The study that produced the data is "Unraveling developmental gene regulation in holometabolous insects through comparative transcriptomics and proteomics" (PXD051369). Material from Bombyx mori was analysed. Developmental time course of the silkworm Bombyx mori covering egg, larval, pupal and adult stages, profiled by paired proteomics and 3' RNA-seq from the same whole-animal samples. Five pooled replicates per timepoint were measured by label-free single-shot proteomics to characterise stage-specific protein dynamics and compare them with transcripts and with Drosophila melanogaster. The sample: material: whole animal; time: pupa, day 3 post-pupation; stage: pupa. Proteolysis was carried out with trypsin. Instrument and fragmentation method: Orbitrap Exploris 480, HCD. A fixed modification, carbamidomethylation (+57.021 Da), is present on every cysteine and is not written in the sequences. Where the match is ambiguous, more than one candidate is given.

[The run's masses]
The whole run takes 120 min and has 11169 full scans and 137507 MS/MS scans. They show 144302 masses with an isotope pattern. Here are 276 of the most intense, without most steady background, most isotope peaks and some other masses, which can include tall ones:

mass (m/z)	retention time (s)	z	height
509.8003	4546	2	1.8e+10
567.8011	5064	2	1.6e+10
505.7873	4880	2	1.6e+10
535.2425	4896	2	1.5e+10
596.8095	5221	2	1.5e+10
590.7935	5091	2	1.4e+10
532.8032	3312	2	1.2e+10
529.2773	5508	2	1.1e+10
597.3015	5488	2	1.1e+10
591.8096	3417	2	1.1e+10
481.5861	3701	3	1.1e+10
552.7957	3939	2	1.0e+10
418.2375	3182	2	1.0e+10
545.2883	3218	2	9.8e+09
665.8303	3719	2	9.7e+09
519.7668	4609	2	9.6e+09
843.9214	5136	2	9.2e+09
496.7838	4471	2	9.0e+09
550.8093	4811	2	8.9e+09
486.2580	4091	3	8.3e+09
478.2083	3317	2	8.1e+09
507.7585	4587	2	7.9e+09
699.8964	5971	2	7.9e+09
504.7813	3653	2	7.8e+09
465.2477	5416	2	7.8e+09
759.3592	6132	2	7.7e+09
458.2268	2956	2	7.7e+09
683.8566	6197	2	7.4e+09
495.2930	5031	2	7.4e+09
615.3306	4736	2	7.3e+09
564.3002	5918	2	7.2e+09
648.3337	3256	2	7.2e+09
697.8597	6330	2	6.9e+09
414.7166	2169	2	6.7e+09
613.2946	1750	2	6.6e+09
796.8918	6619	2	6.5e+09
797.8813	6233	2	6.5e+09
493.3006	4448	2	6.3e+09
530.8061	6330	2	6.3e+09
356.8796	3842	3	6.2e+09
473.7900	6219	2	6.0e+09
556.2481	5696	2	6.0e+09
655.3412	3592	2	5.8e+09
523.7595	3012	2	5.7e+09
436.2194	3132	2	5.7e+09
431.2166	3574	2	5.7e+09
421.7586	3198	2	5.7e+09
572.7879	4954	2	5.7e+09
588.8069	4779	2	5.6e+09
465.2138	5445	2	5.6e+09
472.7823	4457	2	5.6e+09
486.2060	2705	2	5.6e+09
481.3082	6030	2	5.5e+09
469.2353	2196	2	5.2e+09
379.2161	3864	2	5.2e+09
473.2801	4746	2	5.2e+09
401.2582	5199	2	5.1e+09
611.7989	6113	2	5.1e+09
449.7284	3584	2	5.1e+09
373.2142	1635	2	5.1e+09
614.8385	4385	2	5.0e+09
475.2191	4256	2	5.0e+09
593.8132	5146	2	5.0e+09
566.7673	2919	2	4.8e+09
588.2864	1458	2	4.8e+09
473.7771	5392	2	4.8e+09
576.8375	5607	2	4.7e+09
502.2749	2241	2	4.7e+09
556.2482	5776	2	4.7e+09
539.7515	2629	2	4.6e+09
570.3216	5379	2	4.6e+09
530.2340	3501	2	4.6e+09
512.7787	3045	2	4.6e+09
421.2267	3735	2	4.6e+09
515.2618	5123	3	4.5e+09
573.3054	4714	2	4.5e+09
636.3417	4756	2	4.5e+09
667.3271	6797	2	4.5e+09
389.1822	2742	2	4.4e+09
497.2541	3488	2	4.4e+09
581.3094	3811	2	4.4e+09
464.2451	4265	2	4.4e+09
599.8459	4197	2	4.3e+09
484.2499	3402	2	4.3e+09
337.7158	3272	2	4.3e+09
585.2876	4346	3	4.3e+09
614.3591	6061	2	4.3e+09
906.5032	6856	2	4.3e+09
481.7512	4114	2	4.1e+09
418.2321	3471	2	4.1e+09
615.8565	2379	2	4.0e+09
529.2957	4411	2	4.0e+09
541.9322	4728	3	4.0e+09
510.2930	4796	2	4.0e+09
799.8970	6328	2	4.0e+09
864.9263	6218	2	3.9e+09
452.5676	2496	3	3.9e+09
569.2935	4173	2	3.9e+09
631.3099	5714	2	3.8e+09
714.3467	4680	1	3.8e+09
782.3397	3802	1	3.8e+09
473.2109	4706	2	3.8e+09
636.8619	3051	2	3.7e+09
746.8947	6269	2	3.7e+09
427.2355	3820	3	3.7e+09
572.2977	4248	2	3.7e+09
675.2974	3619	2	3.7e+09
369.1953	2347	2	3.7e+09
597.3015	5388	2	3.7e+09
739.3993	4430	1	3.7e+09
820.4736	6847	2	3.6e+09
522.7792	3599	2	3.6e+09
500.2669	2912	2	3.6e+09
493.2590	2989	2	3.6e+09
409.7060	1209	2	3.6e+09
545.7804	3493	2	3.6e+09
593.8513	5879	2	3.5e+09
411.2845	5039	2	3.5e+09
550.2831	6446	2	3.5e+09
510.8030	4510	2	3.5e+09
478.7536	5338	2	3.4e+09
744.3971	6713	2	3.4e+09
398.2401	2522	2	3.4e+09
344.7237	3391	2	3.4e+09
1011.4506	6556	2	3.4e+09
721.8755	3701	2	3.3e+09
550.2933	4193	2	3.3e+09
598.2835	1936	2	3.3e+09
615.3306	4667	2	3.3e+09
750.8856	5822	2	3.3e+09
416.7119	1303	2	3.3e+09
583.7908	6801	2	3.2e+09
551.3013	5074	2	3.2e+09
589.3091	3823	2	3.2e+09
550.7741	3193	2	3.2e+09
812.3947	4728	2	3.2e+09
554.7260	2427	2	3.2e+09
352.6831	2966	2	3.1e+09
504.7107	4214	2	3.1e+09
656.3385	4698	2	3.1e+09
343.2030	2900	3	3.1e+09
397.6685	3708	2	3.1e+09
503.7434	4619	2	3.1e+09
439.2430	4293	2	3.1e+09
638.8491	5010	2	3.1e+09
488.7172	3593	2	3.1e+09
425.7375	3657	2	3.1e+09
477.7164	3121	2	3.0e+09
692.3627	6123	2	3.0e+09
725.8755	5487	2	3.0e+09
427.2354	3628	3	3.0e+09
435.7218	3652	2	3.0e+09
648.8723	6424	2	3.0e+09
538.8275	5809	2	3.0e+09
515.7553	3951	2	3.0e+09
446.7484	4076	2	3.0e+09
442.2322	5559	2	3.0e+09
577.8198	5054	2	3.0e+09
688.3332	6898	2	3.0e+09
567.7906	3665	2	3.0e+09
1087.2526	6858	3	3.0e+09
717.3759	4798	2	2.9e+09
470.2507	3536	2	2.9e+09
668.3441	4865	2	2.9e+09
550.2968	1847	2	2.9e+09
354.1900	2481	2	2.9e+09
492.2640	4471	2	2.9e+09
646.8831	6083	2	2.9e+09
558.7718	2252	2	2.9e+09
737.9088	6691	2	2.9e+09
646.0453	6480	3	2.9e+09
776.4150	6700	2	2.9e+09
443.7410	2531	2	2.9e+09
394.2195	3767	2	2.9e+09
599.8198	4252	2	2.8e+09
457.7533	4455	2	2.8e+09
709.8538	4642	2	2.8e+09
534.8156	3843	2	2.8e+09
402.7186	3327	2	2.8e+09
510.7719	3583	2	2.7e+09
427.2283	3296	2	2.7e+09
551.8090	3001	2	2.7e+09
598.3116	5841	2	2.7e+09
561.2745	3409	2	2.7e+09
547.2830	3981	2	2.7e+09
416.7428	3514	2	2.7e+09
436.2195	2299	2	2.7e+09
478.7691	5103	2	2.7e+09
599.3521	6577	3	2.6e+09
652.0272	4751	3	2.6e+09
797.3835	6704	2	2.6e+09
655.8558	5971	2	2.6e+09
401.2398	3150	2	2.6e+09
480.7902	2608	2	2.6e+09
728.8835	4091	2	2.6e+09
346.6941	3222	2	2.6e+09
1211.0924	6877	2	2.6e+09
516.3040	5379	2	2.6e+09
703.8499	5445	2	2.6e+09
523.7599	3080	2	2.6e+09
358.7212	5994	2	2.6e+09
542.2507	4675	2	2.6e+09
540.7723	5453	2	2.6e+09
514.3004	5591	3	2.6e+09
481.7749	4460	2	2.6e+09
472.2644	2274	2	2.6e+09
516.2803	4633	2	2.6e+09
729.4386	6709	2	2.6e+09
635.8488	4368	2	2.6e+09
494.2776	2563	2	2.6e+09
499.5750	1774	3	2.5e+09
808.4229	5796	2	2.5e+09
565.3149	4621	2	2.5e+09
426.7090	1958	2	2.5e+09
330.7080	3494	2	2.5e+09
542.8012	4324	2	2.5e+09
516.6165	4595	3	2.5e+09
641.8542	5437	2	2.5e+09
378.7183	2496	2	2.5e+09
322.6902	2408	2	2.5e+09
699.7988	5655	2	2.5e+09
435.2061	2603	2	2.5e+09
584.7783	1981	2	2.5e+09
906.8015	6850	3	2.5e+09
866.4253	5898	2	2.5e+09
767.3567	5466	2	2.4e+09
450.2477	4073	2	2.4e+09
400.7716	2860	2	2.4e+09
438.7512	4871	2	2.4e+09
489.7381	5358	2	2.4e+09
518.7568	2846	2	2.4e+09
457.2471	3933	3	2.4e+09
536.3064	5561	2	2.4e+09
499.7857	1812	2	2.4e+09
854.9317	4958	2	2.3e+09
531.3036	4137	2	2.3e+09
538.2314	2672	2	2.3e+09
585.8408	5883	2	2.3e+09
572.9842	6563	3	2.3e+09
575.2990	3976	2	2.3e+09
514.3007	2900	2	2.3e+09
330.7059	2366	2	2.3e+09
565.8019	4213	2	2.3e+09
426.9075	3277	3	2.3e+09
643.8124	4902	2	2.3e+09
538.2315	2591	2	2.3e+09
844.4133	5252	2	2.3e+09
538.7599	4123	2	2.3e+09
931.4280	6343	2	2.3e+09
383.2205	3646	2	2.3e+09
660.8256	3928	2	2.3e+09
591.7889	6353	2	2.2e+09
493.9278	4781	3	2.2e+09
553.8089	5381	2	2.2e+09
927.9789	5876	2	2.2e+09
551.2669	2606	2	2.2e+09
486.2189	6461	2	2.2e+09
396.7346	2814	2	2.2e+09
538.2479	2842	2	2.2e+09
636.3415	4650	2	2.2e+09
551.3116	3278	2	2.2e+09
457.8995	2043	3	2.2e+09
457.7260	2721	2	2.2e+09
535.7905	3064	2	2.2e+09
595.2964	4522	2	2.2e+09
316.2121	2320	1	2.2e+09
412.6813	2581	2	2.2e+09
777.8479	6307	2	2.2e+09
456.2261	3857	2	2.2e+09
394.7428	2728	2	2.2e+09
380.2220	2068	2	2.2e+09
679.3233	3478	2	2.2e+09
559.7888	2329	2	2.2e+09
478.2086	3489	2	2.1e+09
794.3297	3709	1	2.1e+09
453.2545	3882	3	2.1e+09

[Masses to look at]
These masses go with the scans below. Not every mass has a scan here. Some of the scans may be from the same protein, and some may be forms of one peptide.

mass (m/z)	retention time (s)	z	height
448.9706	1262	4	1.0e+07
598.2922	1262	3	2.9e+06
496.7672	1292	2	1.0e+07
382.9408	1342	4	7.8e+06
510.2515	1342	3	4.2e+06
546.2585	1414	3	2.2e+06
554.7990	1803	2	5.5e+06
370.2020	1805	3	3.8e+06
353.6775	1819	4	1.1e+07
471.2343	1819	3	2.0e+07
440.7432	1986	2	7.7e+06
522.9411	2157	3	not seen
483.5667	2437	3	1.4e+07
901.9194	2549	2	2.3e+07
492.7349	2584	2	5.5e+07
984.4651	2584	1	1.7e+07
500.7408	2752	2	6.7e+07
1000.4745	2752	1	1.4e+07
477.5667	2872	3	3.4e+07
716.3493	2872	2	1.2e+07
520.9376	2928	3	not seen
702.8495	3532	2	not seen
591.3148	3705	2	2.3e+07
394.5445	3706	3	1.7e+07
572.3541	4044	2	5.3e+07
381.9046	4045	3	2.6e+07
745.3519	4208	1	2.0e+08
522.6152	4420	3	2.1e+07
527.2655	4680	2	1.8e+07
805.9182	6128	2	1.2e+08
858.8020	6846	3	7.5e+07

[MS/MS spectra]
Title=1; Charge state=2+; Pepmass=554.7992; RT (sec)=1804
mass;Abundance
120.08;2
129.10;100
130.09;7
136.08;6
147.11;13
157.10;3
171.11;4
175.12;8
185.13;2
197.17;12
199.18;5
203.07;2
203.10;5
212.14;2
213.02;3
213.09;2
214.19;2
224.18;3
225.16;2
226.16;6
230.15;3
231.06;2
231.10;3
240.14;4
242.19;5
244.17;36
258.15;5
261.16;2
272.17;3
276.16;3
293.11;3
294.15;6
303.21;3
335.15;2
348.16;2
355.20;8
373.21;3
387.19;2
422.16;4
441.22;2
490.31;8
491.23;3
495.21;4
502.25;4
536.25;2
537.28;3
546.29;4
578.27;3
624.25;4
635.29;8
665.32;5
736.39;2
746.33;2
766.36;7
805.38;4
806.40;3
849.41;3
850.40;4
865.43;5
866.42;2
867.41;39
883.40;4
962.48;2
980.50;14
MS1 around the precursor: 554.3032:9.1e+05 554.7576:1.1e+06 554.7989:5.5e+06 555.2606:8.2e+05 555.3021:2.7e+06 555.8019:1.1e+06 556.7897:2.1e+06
Annotated peaks: 147.11: y1+ +K, 244.17: y2+ +P, 373.21: y3+ +E, 502.25: y4+ +E, 665.32: y5+ +Y, 766.36: y6+ +T, 867.41: y7+ +T, 980.50: y8+ +I, 242.19: b2+ +KI, 736.39: b6+, 865.43: b7+ +E, 962.48: b8+ +P, 129.10: y1-H2O+, 130.09: y1-NH3+, 226.16: y2-H2O+, 355.20: y3-H2O+, 849.41: y7-H2O+, 224.18: b2-H2O+, 225.16: b2-NH3+, 214.19: a2+, 546.29: prec-NH3++, 422.16: YEE internal, 495.21: TTYE internal, 136.08: immonium Y
Candidate: KITTYEEPK - 99%
Protein: Titin (A0A8R2R2V0)

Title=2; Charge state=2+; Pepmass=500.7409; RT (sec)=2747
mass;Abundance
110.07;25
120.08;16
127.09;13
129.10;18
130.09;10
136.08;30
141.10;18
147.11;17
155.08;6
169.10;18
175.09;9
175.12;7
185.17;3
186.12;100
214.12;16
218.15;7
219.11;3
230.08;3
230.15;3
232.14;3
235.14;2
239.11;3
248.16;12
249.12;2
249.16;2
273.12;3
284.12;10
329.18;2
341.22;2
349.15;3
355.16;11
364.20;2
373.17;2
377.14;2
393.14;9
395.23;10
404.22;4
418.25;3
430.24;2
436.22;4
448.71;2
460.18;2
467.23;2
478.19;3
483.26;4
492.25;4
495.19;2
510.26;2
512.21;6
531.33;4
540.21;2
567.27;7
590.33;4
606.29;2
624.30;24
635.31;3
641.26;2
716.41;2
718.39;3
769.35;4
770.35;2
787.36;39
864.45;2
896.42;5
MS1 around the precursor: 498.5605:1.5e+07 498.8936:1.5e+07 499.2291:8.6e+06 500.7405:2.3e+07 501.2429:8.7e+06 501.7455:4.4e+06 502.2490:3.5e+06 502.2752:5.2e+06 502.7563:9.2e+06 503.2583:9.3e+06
Annotated peaks: 147.11: y1+ +K, 248.16: y2+ +T, 395.23: y3+ +F, 510.26: y4+ +D, 567.27: y5+ +G, 624.30: y6+ +G, 787.36: y7+ +Y, 214.12: b2+ +NV, 129.10: y1-H2O+, 130.09: y1-NH3+, 230.15: y2-H2O+, 492.25: y4-H2O+, 606.29: y6-H2O+, 769.35: y7-H2O+, 186.12: a2+, 230.08: GGD internal, 249.12: FT internal, 393.14: YGGD internal, 120.08: immonium F, 136.08: immonium Y
Candidate: NVYGGDFTK - 99%
Protein: Titin (A0A8R2R2V0)

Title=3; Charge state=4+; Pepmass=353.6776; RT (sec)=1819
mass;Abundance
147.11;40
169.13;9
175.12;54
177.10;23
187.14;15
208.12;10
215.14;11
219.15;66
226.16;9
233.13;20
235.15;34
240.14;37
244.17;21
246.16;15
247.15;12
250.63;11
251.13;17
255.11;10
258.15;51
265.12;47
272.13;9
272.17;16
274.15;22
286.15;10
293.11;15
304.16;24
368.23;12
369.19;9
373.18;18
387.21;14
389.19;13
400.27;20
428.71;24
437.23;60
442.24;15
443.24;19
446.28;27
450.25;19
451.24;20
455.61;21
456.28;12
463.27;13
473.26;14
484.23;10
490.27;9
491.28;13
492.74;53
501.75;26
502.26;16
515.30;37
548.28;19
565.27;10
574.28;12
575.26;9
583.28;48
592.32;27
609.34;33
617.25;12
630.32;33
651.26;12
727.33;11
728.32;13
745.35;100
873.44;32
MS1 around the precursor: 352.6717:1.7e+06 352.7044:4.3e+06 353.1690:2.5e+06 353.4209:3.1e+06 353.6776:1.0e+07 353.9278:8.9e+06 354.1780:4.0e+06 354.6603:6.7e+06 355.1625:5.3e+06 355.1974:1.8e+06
Annotated peaks: 147.11: y1+ +K, 244.17: y2+ +P, 400.27: y3+ +R, 515.30: y4+ +D, 258.15: y4++, 630.32: y5+ +D, 745.35: y6+ +D, 373.18: y6++, 873.44: y7+ +K, 437.23: y7++, 501.75: y8++ +E, 583.28: y9++ +Y, 389.19: y9+++, 247.15: b2+ +FV, 226.16: y2-H2O+, 727.33: y6-H2O+, 728.32: y6-NH3+, 428.71: y7-NH3++, 492.74: y8-H2O++, 574.28: y9-H2O++, 219.15: a2+, 265.12: YE-CO internal, 272.13: DR internal, 293.11: YE internal, 369.19: DRP internal
Candidate: FVYEKDDDRPK - 99%
Protein: Titin (A0A8R2R2V0)

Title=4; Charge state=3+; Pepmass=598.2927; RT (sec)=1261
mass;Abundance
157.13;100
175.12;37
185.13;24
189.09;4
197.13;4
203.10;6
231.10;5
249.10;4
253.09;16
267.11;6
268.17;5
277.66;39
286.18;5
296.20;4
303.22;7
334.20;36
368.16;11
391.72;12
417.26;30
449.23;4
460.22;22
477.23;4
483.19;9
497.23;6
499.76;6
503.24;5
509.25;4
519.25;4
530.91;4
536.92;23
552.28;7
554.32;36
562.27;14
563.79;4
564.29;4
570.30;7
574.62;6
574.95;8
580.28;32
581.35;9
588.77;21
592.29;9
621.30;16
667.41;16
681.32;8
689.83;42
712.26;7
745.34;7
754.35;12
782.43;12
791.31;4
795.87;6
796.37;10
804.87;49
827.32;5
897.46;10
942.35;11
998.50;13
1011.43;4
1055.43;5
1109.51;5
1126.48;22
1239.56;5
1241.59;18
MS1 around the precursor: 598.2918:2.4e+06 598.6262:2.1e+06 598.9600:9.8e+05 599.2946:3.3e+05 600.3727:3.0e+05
Annotated peaks: 175.12: y1+ +R, 303.22: y2+ +K, 417.26: y3+ +N, 554.32: y4+ +H, 277.66: y4++, 334.20: y5++ +I, 782.43: y6+ +D, 391.72: y6++, 897.46: y7+ +D, 449.23: y7++, 998.50: y8+ +T, 499.76: y8++, 563.79: y9++ +Q, 1241.59: y10+ +D, 621.30: y10++, 689.83: y11++ +H, 754.35: y12++ +E, 503.24: y12+++, 804.87: y13++ +T, 536.92: y13+++, 574.62: y14+++ +I, 185.13: b2+ +AI, 286.18: b3+ +T, 552.28: b5+ +EH, 1011.43: b9+, 1126.48: b10+ +D, 1239.56: b11+ +I, 681.32: y11-NH3++, 745.34: y12-H2O++, 795.87: y13-H2O++, 268.17: b3-H2O+, 157.13: a2+, 592.29: prec-H2O+++, 203.10: TE-CO internal, 231.10: TE internal, 249.10: EH-H2O internal, 253.09: HD internal, 267.11: EH internal, 368.16: TEH internal, 483.19: TEHD internal, 564.29: y9++ 13C, 574.95: y14+++ 13C, 796.37: y13-H2O++ 13C
Candidate: AITEHDQTDDIHNKR - 99%
Protein: Titin (A0A8R2R2V0)

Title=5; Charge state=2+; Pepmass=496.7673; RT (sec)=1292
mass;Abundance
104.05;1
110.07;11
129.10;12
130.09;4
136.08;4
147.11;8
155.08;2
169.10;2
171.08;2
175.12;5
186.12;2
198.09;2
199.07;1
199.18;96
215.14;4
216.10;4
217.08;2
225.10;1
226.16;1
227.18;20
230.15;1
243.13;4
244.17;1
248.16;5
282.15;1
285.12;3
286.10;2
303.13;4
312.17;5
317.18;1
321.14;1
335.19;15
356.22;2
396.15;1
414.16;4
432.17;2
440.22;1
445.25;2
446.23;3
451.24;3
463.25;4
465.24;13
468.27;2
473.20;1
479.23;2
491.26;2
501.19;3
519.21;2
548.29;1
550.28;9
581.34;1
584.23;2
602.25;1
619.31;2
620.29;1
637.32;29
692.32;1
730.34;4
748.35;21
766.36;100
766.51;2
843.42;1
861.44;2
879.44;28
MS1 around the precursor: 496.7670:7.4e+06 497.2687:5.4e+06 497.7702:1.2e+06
Annotated peaks: 147.11: y1+ +K, 248.16: y2+ +T, 335.19: y3+ +S, 463.25: y4+ +Q, 550.28: y5+ +S, 637.32: y6+ +S, 766.36: y7+ +E, 879.44: y8+ +I, 227.18: b2+ +II, 356.22: b3+ +E, 129.10: y1-H2O+, 130.09: y1-NH3+, 230.15: y2-H2O+, 317.18: y3-H2O+, 446.23: y4-NH3+, 619.31: y6-H2O+, 620.29: y6-NH3+, 748.35: y7-H2O+, 861.44: y8-H2O+, 199.18: a2+, 198.09: SQ-H2O internal, 199.07: ES-H2O internal, 215.14: IE-CO internal, 216.10: SQ internal, 217.08: ES internal, 243.13: IE internal, 285.12: SSQ-H2O internal, 303.13: SSQ internal, 432.17: ESSQ internal
Candidate: IIESSQSTK - 99%
Protein: Titin (A0A8R2R2V0)

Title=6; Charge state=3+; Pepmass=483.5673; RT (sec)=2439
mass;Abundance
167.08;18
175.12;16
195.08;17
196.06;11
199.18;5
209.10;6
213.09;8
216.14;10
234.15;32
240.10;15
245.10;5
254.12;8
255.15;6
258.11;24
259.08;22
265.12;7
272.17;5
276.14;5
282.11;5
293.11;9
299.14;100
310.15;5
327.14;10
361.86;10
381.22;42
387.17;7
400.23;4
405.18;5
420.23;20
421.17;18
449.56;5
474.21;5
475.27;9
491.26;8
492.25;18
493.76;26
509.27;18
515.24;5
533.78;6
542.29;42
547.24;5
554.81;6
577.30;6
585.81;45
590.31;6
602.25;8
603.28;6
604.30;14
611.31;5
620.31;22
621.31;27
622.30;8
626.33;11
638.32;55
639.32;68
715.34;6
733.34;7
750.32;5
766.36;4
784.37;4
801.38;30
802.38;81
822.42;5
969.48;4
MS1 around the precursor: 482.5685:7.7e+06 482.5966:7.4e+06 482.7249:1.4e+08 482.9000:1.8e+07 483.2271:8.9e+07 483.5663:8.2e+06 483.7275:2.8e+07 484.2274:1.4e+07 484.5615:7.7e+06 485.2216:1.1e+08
Annotated peaks: 175.12: y1+ +R, 272.17: y2+ +P, 400.23: y3+ +Q, 626.33: y5+ +PE, 420.23: y7++ +GR, 493.76: y8++ +F, 542.29: y9++ +P, 361.86: y9+++, 585.81: y10++ +S, 255.15: y2-NH3+, 822.42: y7-NH3+, 533.78: y9-NH3++, 213.09: b2-CH4SO+, 259.08: b2-H2O+
Candidate: EM[Oxidation]SPFGRPEQPR as its M+2 isotope - 99%
Protein: Titin (A0A8R2R2V0)

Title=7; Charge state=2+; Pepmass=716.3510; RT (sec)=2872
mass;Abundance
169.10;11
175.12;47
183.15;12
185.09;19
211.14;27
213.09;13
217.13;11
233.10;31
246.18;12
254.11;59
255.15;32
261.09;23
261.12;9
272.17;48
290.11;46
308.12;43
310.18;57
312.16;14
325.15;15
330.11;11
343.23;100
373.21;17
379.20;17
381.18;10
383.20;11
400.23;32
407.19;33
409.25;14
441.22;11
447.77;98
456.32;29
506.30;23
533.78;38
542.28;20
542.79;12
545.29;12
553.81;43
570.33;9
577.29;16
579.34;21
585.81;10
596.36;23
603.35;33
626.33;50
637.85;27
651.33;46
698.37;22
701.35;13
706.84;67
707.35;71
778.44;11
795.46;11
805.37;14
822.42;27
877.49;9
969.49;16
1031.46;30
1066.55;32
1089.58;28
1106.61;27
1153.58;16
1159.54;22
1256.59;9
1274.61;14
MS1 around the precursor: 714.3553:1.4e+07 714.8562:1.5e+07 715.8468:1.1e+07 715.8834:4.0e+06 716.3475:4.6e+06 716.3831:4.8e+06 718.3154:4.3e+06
Annotated peaks: 175.12: y1+ +R, 272.17: y2+ +P, 400.23: y3+ +Q, 626.33: y5+ +PE, 585.81: y10++, 651.33: y11++ +M, 261.09: b2+ +EM, 805.37: b7+, 1031.46: b9+ +PE, 255.15: y2-NH3+, 822.42: y7-NH3+, 969.49: y8-NH3+, 1066.55: y9-NH3+, 533.78: y9-NH3++, 1153.58: y10-NH3+, 577.29: y10-NH3++, 330.11: b3-H2O+, 233.10: a2+, 706.84: prec-H2O++, 185.09: SP internal, 707.35: prec-H2O++ 13C
Candidate: EMSPFGRPEQPR as its M+1 isotope - 99%
Protein: Titin (A0A8R2R2V0)

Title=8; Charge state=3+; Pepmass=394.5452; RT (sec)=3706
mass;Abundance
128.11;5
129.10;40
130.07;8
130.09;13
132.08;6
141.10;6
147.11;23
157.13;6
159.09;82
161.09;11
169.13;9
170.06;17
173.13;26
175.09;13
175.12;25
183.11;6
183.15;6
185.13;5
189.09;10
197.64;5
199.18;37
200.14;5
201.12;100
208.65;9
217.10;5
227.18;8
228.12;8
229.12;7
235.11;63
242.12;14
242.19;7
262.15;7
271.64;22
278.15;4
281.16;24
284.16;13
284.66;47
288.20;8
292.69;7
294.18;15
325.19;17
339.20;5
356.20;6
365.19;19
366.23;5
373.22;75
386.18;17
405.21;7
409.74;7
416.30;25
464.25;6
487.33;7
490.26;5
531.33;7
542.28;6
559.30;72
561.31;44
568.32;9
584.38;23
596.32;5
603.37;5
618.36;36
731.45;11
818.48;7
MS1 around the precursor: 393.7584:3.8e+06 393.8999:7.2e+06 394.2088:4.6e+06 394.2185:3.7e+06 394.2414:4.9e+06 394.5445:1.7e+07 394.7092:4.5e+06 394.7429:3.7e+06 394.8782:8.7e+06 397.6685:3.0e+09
Annotated peaks: 147.11: y1+ +K, 416.30: y3+ +LR, 208.65: y3++, 531.33: y4+ +D, 618.36: y5+ +S, 731.45: y6+ +I, 366.23: y6++, 818.48: y7+ +S, 409.74: y7++, 129.10: y1-H2O+, 130.09: y1-NH3+, 200.14: y3-NH3++, 235.11: a2+
Candidate: DFTSISDLRK - 99%
Protein: Titin (A0A8R2R2V0)
Further peaks fit a co-eluting peptide: GDRGPIPLNIK, charge 3, m/z 393.90; its peaks: 386.18: b4+, 487.33: y4+, 584.38: y5+, 596.32: b6+

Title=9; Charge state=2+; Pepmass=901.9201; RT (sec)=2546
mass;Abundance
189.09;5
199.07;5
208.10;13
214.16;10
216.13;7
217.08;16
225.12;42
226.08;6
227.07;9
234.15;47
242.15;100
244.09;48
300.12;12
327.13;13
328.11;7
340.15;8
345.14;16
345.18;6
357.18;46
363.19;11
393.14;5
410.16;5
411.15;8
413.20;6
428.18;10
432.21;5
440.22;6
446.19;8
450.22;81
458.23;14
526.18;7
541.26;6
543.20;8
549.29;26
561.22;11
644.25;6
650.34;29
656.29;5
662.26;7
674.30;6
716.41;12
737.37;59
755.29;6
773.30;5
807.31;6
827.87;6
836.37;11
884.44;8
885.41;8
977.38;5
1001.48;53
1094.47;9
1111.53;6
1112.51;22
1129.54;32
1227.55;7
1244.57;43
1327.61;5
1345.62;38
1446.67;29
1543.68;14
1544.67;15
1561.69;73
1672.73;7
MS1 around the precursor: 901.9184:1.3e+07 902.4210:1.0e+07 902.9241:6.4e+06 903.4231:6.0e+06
Annotated peaks: 234.15: y2+ +SK, 363.19: y3+ +E, 450.22: y4+ +S, 549.29: y5+ +V, 650.34: y6+ +T, 737.37: y7+ +S, 1001.48: y9+ +TY, 1129.54: y10+ +Q, 1244.57: y11+ +D, 1345.62: y12+ +T, 1446.67: y13+ +T, 1561.69: y14+ +D, 242.15: b2+ +IQ, 357.18: b3+ +D, 458.23: b4+ +T, 674.30: b6+ +TD, 216.13: y2-H2O+, 345.18: y3-H2O+, 432.21: y4-H2O+, 1111.53: y10-H2O+, 1112.51: y10-NH3+, 1227.55: y11-NH3+, 1327.61: y12-H2O+, 1543.68: y14-H2O+, 1544.67: y14-NH3+, 1672.73: y15-NH3+, 836.37: y15-H2O++, 225.12: b2-NH3+, 340.15: b3-NH3+, 440.22: b4-H2O+, 541.26: b5-H2O+, 656.29: b6-H2O+, 214.16: a2+, 189.09: ST internal, 199.07: DT-H2O internal, 217.08: DT internal, 244.09: QD internal, 327.13: QDT-H2O internal, 345.14: QDT internal, 446.19: QDTT internal
Candidate: IQDTTDQTYSTVSESK - 99%
Protein: Titin (A0A8R2R2V0)

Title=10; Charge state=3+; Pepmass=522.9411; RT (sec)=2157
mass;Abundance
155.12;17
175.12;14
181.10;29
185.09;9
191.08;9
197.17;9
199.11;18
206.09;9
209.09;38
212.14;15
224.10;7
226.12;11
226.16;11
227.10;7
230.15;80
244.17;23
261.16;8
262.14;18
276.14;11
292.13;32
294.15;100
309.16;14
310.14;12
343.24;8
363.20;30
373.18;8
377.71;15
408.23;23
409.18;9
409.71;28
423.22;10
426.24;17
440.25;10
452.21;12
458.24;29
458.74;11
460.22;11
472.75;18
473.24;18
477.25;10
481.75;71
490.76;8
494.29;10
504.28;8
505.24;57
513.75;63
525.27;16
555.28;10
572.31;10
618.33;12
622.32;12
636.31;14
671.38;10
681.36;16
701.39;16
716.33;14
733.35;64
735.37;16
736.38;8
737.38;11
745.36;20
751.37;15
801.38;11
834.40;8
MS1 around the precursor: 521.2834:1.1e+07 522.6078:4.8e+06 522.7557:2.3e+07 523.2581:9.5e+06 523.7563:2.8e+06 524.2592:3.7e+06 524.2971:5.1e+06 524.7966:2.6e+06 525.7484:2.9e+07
Annotated peaks: nothing assigned
Candidate: unassigned

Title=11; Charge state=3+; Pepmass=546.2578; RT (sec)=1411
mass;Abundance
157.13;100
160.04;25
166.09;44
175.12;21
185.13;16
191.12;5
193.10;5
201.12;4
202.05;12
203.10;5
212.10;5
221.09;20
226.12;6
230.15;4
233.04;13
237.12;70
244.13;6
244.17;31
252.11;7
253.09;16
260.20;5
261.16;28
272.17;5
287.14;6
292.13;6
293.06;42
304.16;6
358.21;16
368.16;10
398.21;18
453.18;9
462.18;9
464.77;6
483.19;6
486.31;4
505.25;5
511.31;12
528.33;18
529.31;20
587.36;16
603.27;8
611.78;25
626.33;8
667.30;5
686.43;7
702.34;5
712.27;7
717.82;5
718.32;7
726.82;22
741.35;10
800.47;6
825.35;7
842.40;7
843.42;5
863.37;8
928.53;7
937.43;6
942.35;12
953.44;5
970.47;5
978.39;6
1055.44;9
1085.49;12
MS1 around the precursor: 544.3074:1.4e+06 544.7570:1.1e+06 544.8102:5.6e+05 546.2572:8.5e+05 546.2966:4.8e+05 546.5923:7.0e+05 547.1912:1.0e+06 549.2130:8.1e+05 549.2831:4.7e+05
Compared with scan 4, this peptide measures about 156.10 Da lighter. The peaks in common include scan 4's b2+. Moved by the same mass: that scan's y3+ to 261.16 (y2+ here), y4+ to 398.21 (y3+ here), y6+ to 626.33 (y5+ here), y7+ to 741.35 (y6+ here), y8+ to 842.40 (y7+ here).
Annotated peaks: 261.16: y2+ +NK, 398.21: y3+ +H, 511.31: y4+ +I, 626.33: y5+ +D, 741.35: y6+ +D, 842.40: y7+ +T, 970.47: y8+ +Q, 1085.49: y9+ +D, 611.78: y10++ +H, 726.82: y12++ +TE, 185.13: b2+ +AI, 667.30: b6+, 244.13: y2-NH3+, 953.44: y8-NH3+, 603.27: y10-NH3++, 717.82: y12-H2O++, 157.13: a2+, 368.16: TEH internal, 483.19: TEHD internal, 718.32: y12-H2O++ 13C
Candidate: AITEHDQTDDIHNK - 99%
Protein: Titin (A0A8R2R2V0)
Further peaks fit a co-eluting peptide: YGANVTKPNK, charge 2, m/z 546.30; its peaks: 221.09: b2+, 292.13: b3+, 358.21: y3+, 486.31: y4+, 686.43: y6+, 928.53: y9+

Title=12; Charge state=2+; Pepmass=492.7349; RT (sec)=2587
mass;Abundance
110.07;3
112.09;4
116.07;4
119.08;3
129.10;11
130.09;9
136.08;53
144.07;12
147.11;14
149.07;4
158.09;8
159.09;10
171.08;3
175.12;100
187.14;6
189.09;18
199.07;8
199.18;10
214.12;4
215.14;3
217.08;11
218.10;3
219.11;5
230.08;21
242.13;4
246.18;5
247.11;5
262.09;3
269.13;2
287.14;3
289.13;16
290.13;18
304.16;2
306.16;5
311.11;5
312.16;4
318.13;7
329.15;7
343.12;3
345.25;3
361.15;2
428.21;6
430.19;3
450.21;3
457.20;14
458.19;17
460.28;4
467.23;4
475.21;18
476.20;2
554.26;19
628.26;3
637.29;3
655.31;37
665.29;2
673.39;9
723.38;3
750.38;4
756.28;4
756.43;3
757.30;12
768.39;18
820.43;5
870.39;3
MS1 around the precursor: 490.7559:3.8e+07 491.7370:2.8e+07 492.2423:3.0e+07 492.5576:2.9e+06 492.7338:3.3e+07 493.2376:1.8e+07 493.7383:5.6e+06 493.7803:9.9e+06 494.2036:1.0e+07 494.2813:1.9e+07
Annotated peaks: 175.12: y1+ +R, 304.16: y2+ +E, 467.23: y3+ +Y, 554.26: y4+ +S, 655.31: y5+ +T, 768.39: y6+ +L, 217.08: b2+ +DT, 158.09: y1-NH3+, 287.14: y2-NH3+, 637.29: y5-H2O+, 750.38: y6-H2O+, 199.07: b2-H2O+, 312.16: b3-H2O+, 189.09: a2+, 187.14: TL-CO internal, 215.14: TL internal, 112.09: immonium R-NH3, 136.08: immonium Y
Candidate: DTLTSYER - 95%
Protein: Titin (A0A8R2R2V0)

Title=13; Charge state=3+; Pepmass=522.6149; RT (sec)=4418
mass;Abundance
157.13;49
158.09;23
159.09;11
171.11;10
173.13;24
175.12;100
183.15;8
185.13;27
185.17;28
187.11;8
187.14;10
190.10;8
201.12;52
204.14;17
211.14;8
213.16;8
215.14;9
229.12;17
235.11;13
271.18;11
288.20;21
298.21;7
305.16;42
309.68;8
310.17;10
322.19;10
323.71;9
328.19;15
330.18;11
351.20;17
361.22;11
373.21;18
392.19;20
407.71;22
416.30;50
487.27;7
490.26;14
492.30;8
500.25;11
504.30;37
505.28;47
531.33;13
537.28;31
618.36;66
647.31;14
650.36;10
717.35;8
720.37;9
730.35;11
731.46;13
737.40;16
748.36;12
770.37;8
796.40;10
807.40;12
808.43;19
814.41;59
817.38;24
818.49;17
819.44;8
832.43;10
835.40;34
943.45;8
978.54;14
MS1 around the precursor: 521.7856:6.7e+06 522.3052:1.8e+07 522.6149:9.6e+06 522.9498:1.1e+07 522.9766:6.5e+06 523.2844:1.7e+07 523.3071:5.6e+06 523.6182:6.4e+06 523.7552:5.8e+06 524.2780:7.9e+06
Compared with scan 8, this peptide measures about 384.21 Da heavier. The peaks in common include scan 8's y3+, y4+, y5+ and y7+.
Annotated peaks: 416.30: y3+ +LRK, 531.33: y4+ +D, 618.36: y5+ +S, 309.68: y5++, 818.49: y7+ +SI, 229.12: b2+ +DI, 500.25: b4+ +RD, 647.31: b5+ +F, 748.36: b6+ +T, 835.40: b7+ +S, 730.35: b6-H2O+, 817.38: b7-H2O+, 201.12: a2+, 720.37: a6+, 807.40: a7+
Candidate: DIRDFTSISDLRK - 99%
Protein: Titin (A0A8R2R2V0)
Further peaks fit a co-eluting peptide: KPILHGLASLGFSAR, charge 3, m/z 522.98; its peaks: 175.12: y1+, 537.28: y5+, 650.36: y6+, 737.40: y7+, 808.43: y8+, 978.54: y10+

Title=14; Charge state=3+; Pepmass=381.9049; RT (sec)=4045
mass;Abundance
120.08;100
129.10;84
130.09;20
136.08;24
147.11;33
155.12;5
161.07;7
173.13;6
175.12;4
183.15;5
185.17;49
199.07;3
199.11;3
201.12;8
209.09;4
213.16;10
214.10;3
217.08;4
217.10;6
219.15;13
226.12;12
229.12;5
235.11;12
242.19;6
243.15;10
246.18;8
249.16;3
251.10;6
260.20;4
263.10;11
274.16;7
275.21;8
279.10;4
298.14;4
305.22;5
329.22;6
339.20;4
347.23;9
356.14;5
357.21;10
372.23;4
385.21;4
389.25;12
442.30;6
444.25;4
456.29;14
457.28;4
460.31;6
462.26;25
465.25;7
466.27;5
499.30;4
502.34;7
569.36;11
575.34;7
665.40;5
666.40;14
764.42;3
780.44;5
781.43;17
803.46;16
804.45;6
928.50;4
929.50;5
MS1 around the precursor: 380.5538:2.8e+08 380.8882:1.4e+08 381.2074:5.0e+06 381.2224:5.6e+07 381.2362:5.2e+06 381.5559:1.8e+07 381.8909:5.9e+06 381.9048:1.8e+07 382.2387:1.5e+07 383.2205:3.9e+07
Annotated peaks: 147.11: y1+ +K, 246.18: y2+ +V, 347.23: y3+ +T, 462.26: y4+ +D, 575.34: y5+ +I, 803.46: y7+ +DI, 466.27: y8++ +K, 213.16: b2+ +VL, 456.29: b4+ +KD, 569.36: b5+ +I, 499.30: b9++, 129.10: y1-H2O+, 130.09: y1-NH3+, 329.22: y3-H2O+, 444.25: y4-H2O+, 185.17: a2+, 357.21: LKD internal
Candidate: VLKDIIDTVK - 99%
Protein: Titin (A0A8R2R2V0)

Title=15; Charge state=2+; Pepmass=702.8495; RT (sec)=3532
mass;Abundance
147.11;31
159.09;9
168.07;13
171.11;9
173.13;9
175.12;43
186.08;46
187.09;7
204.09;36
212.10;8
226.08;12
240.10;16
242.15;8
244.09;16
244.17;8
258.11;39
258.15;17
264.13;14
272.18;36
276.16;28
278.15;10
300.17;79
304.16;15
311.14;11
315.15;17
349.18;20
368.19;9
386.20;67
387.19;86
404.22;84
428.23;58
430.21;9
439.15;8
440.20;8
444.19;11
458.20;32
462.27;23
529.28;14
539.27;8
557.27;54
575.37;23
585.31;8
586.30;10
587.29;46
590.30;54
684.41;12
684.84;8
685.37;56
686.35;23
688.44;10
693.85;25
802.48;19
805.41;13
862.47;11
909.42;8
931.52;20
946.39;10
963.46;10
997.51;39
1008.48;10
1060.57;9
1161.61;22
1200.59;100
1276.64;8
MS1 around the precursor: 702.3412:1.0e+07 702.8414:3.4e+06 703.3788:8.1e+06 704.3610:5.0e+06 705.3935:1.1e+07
Annotated peaks: 175.12: y1+ +R, 349.18: y3+ +SS, 462.27: y4+ +I, 688.44: y6+ +II, 802.48: y7+ +N, 931.52: y8+ +E, 1060.57: y9+ +E, 1161.61: y10+ +T, 1276.64: y11+ +D, 244.09: b2+ +QD, 226.08: b2-H2O+, 693.85: prec-H2O++
Candidate: QDTEENIIISSR - 90%
Protein: Titin (A0A8R2R2V0)

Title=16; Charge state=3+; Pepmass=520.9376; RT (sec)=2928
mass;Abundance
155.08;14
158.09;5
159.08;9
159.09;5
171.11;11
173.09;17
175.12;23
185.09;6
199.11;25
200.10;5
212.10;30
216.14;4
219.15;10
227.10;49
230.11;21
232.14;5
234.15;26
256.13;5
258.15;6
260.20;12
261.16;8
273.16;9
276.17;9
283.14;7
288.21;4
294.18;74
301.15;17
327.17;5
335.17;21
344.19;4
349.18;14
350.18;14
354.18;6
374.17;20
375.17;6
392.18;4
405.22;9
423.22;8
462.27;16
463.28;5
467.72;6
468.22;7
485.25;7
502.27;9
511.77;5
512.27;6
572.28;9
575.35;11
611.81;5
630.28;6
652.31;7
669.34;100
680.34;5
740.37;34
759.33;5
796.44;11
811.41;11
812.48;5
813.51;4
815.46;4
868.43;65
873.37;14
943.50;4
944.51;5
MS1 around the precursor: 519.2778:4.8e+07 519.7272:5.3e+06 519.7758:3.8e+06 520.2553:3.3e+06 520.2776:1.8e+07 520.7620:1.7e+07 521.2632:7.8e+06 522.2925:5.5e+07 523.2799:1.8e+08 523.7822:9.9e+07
Compared with scan 15, this peptide measures about 156.11 Da heavier. Recurring here: that scan's y1+, y3+ and y4+.
Annotated peaks: 175.12: y1+ +R, 349.18: y3+ +SS, 462.27: y4+ +I, 575.35: y5+ +I, 630.28: b5+, 759.33: b6+ +E, 873.37: b7+ +N, 158.09: y1-NH3+
Candidate: RQDTEENIIISSR - 90%
Protein: Titin (A0A8R2R2V0)
Further peaks fit a co-eluting peptide: ATGAAPSYFR, charge 2, m/z 520.76; its peaks: 173.09: b2+, 230.11: b3+, 301.15: b4+, 485.25: y3+, 572.28: y4+, 669.34: y5+, 740.37: y6+, 811.41: y7+, 868.43: y8+

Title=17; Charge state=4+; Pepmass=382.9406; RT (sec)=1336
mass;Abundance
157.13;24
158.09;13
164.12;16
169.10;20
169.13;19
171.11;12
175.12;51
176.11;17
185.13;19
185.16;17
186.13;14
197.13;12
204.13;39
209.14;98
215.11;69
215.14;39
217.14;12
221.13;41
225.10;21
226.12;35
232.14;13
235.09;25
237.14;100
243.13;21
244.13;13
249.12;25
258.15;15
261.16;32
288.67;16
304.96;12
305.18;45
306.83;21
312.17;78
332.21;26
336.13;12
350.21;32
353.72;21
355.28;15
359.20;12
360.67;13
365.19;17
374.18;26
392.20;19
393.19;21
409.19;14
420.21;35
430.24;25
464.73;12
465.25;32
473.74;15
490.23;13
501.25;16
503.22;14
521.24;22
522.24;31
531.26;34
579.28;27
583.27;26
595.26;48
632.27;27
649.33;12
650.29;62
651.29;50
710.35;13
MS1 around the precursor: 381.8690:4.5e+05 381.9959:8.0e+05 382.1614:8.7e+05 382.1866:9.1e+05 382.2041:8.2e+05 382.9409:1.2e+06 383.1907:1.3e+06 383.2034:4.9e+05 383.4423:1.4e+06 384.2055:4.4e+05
Annotated peaks: 204.13: y2+ +GK, 305.18: y3+ +T, 420.21: y4+ +D, 583.27: y5+ +Y, 360.67: y6++ +H, 237.14: b2+ +HV, 465.25: b4+ +LD, 473.74: b8++, 186.13: y2-H2O+, 332.21: b3-H2O+, 464.73: b8-H2O++, 209.14: a2+
Candidate: HVLDKESHYDTGK - 99%
Protein: Titin (A0A8R2R2V0)

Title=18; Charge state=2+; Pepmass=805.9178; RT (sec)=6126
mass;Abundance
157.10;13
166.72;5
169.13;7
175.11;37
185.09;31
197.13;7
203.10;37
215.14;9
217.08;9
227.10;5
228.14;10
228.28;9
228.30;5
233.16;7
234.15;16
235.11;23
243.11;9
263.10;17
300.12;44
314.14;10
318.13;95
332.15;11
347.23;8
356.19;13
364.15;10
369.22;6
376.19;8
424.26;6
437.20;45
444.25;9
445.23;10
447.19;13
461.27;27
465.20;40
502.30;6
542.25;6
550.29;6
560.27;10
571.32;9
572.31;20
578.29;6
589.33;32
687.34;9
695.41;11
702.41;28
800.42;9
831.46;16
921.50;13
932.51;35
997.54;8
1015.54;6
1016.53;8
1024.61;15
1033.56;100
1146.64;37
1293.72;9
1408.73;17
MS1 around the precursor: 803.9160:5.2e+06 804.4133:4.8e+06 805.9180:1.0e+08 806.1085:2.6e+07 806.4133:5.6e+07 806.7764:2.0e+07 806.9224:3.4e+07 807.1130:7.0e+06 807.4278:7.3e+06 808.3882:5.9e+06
Annotated peaks: 234.15: y2+ +SK, 347.23: y3+ +L, 461.27: y4+ +N, 589.33: y5+ +Q, 702.41: y6+ +I, 831.46: y7+ +E, 932.51: y8+ +T, 1033.56: y9+ +T, 1146.64: y10+ +I, 1293.72: y11+ +F, 1408.73: y12+ +D, 203.10: b2+ +TT, 318.13: b3+ +D, 465.20: b4+ +F, 578.29: b5+ +I, 444.25: y4-NH3+, 571.32: y5-H2O+, 572.31: y5-NH3+, 1015.54: y9-H2O+, 1016.53: y9-NH3+, 185.09: b2-H2O+, 300.12: b3-H2O+, 447.19: b4-H2O+, 560.27: b5-H2O+, 175.11: a2+, 437.20: a4+, 197.13: IT-H2O internal, 215.14: IT internal, 217.08: TD internal, 228.14: NL internal, 235.11: DF-CO internal, 243.11: QN internal, 263.10: DF internal, 314.14: TTE-H2O internal, 332.15: TTE internal, 356.19: IQN internal, 364.15: TDF internal, 376.19: DFI internal, 445.23: ITTE internal
Candidate: TTDFITTEIQNLSK - 99%
Protein: Titin (A0A8R2R2V0)

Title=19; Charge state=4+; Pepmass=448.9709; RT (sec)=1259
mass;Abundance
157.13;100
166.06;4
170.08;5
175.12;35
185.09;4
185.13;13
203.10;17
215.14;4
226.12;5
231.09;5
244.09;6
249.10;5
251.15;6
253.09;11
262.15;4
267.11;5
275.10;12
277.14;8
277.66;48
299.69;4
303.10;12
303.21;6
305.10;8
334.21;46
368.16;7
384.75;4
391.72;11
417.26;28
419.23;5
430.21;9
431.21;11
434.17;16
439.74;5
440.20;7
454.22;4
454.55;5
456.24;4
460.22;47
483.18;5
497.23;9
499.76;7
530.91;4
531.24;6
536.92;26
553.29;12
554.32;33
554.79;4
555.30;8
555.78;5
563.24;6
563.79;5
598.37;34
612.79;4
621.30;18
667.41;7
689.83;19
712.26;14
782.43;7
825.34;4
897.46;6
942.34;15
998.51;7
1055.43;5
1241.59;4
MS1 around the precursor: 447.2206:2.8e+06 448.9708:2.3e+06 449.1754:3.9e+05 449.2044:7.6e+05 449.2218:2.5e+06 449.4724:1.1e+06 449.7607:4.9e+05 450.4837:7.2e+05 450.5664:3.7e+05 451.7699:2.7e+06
Same neutral mass as scan 4, at another charge and at about the same time. Recurring here: scan 4's y7+, y8+, y8++, y9++, y10+, y10++, y11++ and y13+++.
Annotated peaks: 175.12: y1+ +R, 303.21: y2+ +K, 417.26: y3+ +N, 554.32: y4+ +H, 277.66: y4++, 667.41: y5+ +I, 334.21: y5++, 782.43: y6+ +D, 391.72: y6++, 897.46: y7+ +D, 998.51: y8+ +T, 499.76: y8++, 563.79: y9++ +Q, 1241.59: y10+ +D, 621.30: y10++, 689.83: y11++ +H, 460.22: y11+++, 536.92: y13+++ +TE, 185.13: b2+ +AI, 612.79: y10-NH3++, 157.13: a2+, 215.14: IT internal, 244.09: DQ internal, 249.10: EH-H2O internal, 251.15: IH internal, 253.09: HD internal, 267.11: EH internal, 368.16: TEH internal, 483.18: TEHD internal
Candidate: AITEHDQTDDIHNKR - 99%
Protein: Titin (A0A8R2R2V0)

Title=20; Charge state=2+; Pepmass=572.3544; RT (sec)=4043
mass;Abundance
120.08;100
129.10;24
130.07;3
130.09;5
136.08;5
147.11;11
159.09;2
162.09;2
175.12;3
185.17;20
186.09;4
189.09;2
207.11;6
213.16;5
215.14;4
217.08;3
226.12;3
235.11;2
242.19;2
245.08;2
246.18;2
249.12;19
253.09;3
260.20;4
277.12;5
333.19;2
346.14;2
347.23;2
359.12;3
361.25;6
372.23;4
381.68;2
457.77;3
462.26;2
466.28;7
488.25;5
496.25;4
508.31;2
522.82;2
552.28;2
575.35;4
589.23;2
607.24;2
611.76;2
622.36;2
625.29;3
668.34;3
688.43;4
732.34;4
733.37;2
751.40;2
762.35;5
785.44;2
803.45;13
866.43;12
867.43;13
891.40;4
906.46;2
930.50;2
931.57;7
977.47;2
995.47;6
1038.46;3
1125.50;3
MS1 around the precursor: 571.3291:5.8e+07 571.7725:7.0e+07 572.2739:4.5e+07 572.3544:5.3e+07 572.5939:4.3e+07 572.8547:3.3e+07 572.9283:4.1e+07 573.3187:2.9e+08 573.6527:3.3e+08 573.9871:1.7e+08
Same neutral mass as scan 14, at another charge and at about the same time. Recurring here: scan 14's b2+, y1+, y2+, y3+, y4+, y5+, y7+ and y8++.
Annotated peaks: 147.11: y1+ +K, 246.18: y2+ +V, 347.23: y3+ +T, 462.26: y4+ +D, 575.35: y5+ +I, 688.43: y6+ +I, 803.45: y7+ +D, 466.28: y8++ +K, 522.82: y9++ +L, 213.16: b2+ +VL, 129.10: y1-H2O+, 130.09: y1-NH3+, 785.44: y7-H2O+, 457.77: y8-NH3++, 185.17: a2+
Candidate: VLKDIIDTVK - 99%
Protein: Titin (A0A8R2R2V0)
Further peaks fit a co-eluting peptide: FSELNSFEHEYGTR, charge 3, m/z 572.59; its peaks: 175.12: y1+, 235.11: b2+, 333.19: y3+, 496.25: y4+, 625.29: y5+, 762.35: y6+, 891.40: y7+, 1038.46: y8+, 1125.50: y9+

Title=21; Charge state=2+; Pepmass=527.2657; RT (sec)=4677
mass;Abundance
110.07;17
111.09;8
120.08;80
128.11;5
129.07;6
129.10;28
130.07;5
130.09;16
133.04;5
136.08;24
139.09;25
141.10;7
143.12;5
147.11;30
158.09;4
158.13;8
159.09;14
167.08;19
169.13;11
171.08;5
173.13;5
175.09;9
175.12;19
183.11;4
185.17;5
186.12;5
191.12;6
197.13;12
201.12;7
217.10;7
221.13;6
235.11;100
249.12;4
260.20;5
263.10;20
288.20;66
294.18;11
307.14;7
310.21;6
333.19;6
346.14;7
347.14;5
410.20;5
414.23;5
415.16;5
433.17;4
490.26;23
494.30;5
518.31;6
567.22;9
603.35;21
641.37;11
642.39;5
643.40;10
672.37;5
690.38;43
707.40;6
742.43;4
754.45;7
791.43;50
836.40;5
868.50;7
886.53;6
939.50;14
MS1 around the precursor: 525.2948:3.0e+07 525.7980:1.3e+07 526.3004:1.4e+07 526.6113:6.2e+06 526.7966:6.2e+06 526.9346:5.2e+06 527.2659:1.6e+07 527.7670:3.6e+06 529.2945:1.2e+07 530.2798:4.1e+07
Compared with scan 8, the neutral mass is about 128.10 Da lighter. Moved by the same mass: scan 8's y3+ to 288.20 (y2+ here), y5+ to 490.26 (y4+ here), y6+ to 603.35 (y5+ here), y7+ to 690.38 (y6+ here).
Annotated peaks: 175.12: y1+ +R, 288.20: y2+ +L, 490.26: y4+ +SD, 603.35: y5+ +I, 690.38: y6+ +S, 791.43: y7+ +T, 263.10: b2+ +DF, 158.09: y1-NH3+, 672.37: y6-H2O+, 346.14: b3-H2O+, 433.17: b4-H2O+, 235.11: a2+, 173.13: SI-CO internal, 183.11: SI-H2O internal, 201.12: SI internal, 221.13: FT-CO internal, 249.12: FT internal, 120.08: immonium F
Candidate: DFTSISDLR - 99%
Protein: Titin (A0A8R2R2V0)

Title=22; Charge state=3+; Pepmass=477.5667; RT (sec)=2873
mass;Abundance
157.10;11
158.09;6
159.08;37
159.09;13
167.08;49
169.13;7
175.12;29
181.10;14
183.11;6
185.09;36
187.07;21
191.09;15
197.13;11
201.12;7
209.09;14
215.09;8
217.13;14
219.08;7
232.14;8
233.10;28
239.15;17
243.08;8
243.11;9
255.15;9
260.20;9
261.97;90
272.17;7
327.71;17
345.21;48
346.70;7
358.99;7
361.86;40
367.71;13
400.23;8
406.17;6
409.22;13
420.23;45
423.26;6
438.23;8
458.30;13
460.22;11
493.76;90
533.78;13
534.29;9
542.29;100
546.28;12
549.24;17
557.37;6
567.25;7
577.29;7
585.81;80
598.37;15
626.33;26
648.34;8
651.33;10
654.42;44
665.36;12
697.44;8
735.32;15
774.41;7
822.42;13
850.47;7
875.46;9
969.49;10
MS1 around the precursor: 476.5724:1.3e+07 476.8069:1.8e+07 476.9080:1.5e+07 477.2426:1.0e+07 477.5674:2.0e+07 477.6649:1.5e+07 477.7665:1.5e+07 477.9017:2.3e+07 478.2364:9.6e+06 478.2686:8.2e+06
Annotated peaks: 175.12: y1+ +R, 272.17: y2+ +P, 400.23: y3+ +Q, 626.33: y5+ +PE, 420.23: y7++ +GR, 493.76: y8++ +F, 542.29: y9++ +P, 361.86: y9+++, 585.81: y10++ +S, 651.33: y11++ +M, 158.09: y1-NH3+, 255.15: y2-NH3+, 822.42: y7-NH3+, 969.49: y8-NH3+, 533.78: y9-NH3++, 577.29: y10-NH3++, 243.08: b2-H2O+, 233.10: a2+
Candidate: EMSPFGRPEQPR - 99%
Protein: Titin (A0A8R2R2V0)

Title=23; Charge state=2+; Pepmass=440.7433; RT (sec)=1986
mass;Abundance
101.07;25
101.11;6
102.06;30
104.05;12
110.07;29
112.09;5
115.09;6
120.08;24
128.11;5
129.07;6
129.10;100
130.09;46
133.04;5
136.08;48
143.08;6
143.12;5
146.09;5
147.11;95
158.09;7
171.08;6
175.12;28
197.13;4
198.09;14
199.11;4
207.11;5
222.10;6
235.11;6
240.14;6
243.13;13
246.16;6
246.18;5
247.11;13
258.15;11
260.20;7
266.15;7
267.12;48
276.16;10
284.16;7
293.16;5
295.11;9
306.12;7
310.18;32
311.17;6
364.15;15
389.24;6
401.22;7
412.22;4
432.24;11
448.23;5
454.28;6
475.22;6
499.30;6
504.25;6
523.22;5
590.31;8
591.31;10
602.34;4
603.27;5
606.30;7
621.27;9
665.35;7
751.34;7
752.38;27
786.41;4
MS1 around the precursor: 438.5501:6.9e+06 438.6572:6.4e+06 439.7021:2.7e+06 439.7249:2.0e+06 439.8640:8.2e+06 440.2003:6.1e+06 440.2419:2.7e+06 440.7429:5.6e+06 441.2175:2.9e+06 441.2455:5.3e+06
Annotated peaks: 147.11: y1+ +K, 276.16: y2+ +E, 389.24: y3+ +I, 665.35: y5+ +FE, 752.38: y6+ +S, 129.10: y1-H2O+, 130.09: y1-NH3+, 258.15: y2-H2O+, 199.11: b2-NH3+, 475.22: b4-NH3+, 101.11: a1+, 364.15: SFE internal, 102.06: immonium E, 120.08: immonium F
Candidate: KSFEIEK - 98%
Protein: Titin (A0A8R2R2V0)

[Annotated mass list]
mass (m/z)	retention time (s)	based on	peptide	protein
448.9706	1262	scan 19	AITEHDQTDDIHNKR	Titin (A0A8R2R2V0)
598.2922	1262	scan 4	AITEHDQTDDIHNKR	Titin (A0A8R2R2V0)
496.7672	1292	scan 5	IIESSQSTK	Titin (A0A8R2R2V0)
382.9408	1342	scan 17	HVLDKESHYDTGK	Titin (A0A8R2R2V0)
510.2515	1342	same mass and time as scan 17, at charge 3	HVLDKESHYDTGK	Titin (A0A8R2R2V0)
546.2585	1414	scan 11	AITEHDQTDDIHNK	Titin (A0A8R2R2V0)
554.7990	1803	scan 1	KITTYEEPK	Titin (A0A8R2R2V0)
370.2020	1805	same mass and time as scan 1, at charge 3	KITTYEEPK	Titin (A0A8R2R2V0)
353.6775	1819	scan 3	FVYEKDDDRPK	Titin (A0A8R2R2V0)
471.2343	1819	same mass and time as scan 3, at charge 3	FVYEKDDDRPK	Titin (A0A8R2R2V0)
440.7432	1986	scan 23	KSFEIEK	Titin (A0A8R2R2V0)
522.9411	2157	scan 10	unknown	-
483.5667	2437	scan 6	EM[Oxidation]SPFGRPEQPR as its M+2 isotope	Titin (A0A8R2R2V0)
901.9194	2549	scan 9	IQDTTDQTYSTVSESK	Titin (A0A8R2R2V0)
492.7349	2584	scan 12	DTLTSYER	Titin (A0A8R2R2V0)
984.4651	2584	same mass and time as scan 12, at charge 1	DTLTSYER	Titin (A0A8R2R2V0)
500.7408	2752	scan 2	NVYGGDFTK	Titin (A0A8R2R2V0)
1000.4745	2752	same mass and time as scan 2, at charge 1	NVYGGDFTK	Titin (A0A8R2R2V0)
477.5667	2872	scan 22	EMSPFGRPEQPR	Titin (A0A8R2R2V0)
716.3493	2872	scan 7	EMSPFGRPEQPR as its M+1 isotope	Titin (A0A8R2R2V0)
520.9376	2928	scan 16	RQDTEENIIISSR	Titin (A0A8R2R2V0)
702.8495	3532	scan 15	QDTEENIIISSR	Titin (A0A8R2R2V0)
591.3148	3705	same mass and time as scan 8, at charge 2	DFTSISDLRK	Titin (A0A8R2R2V0)
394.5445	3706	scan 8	DFTSISDLRK	Titin (A0A8R2R2V0)
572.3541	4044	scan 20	VLKDIIDTVK	Titin (A0A8R2R2V0)
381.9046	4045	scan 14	VLKDIIDTVK	Titin (A0A8R2R2V0)
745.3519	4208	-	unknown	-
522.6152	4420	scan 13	DIRDFTSISDLRK	Titin (A0A8R2R2V0)
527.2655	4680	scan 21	DFTSISDLR	Titin (A0A8R2R2V0)
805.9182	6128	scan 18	TTDFITTEIQNLSK	Titin (A0A8R2R2V0)
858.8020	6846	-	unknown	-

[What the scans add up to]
- Scans 1, 2, 3, 4, 5, 6, 7, 8, 9, 11, 12, 13, 14, 15, 16, 17, 18, 19, 20, 21, 22 and 23: 18 peptides of Titin (A0A8R2R2V0). These scans cover residues 612-624, 652-660, 663-693, 707-720, 732-739, 748-758, 762-773, 778-812, 831-840, 885-891 and 910-918 of its 4171 residues.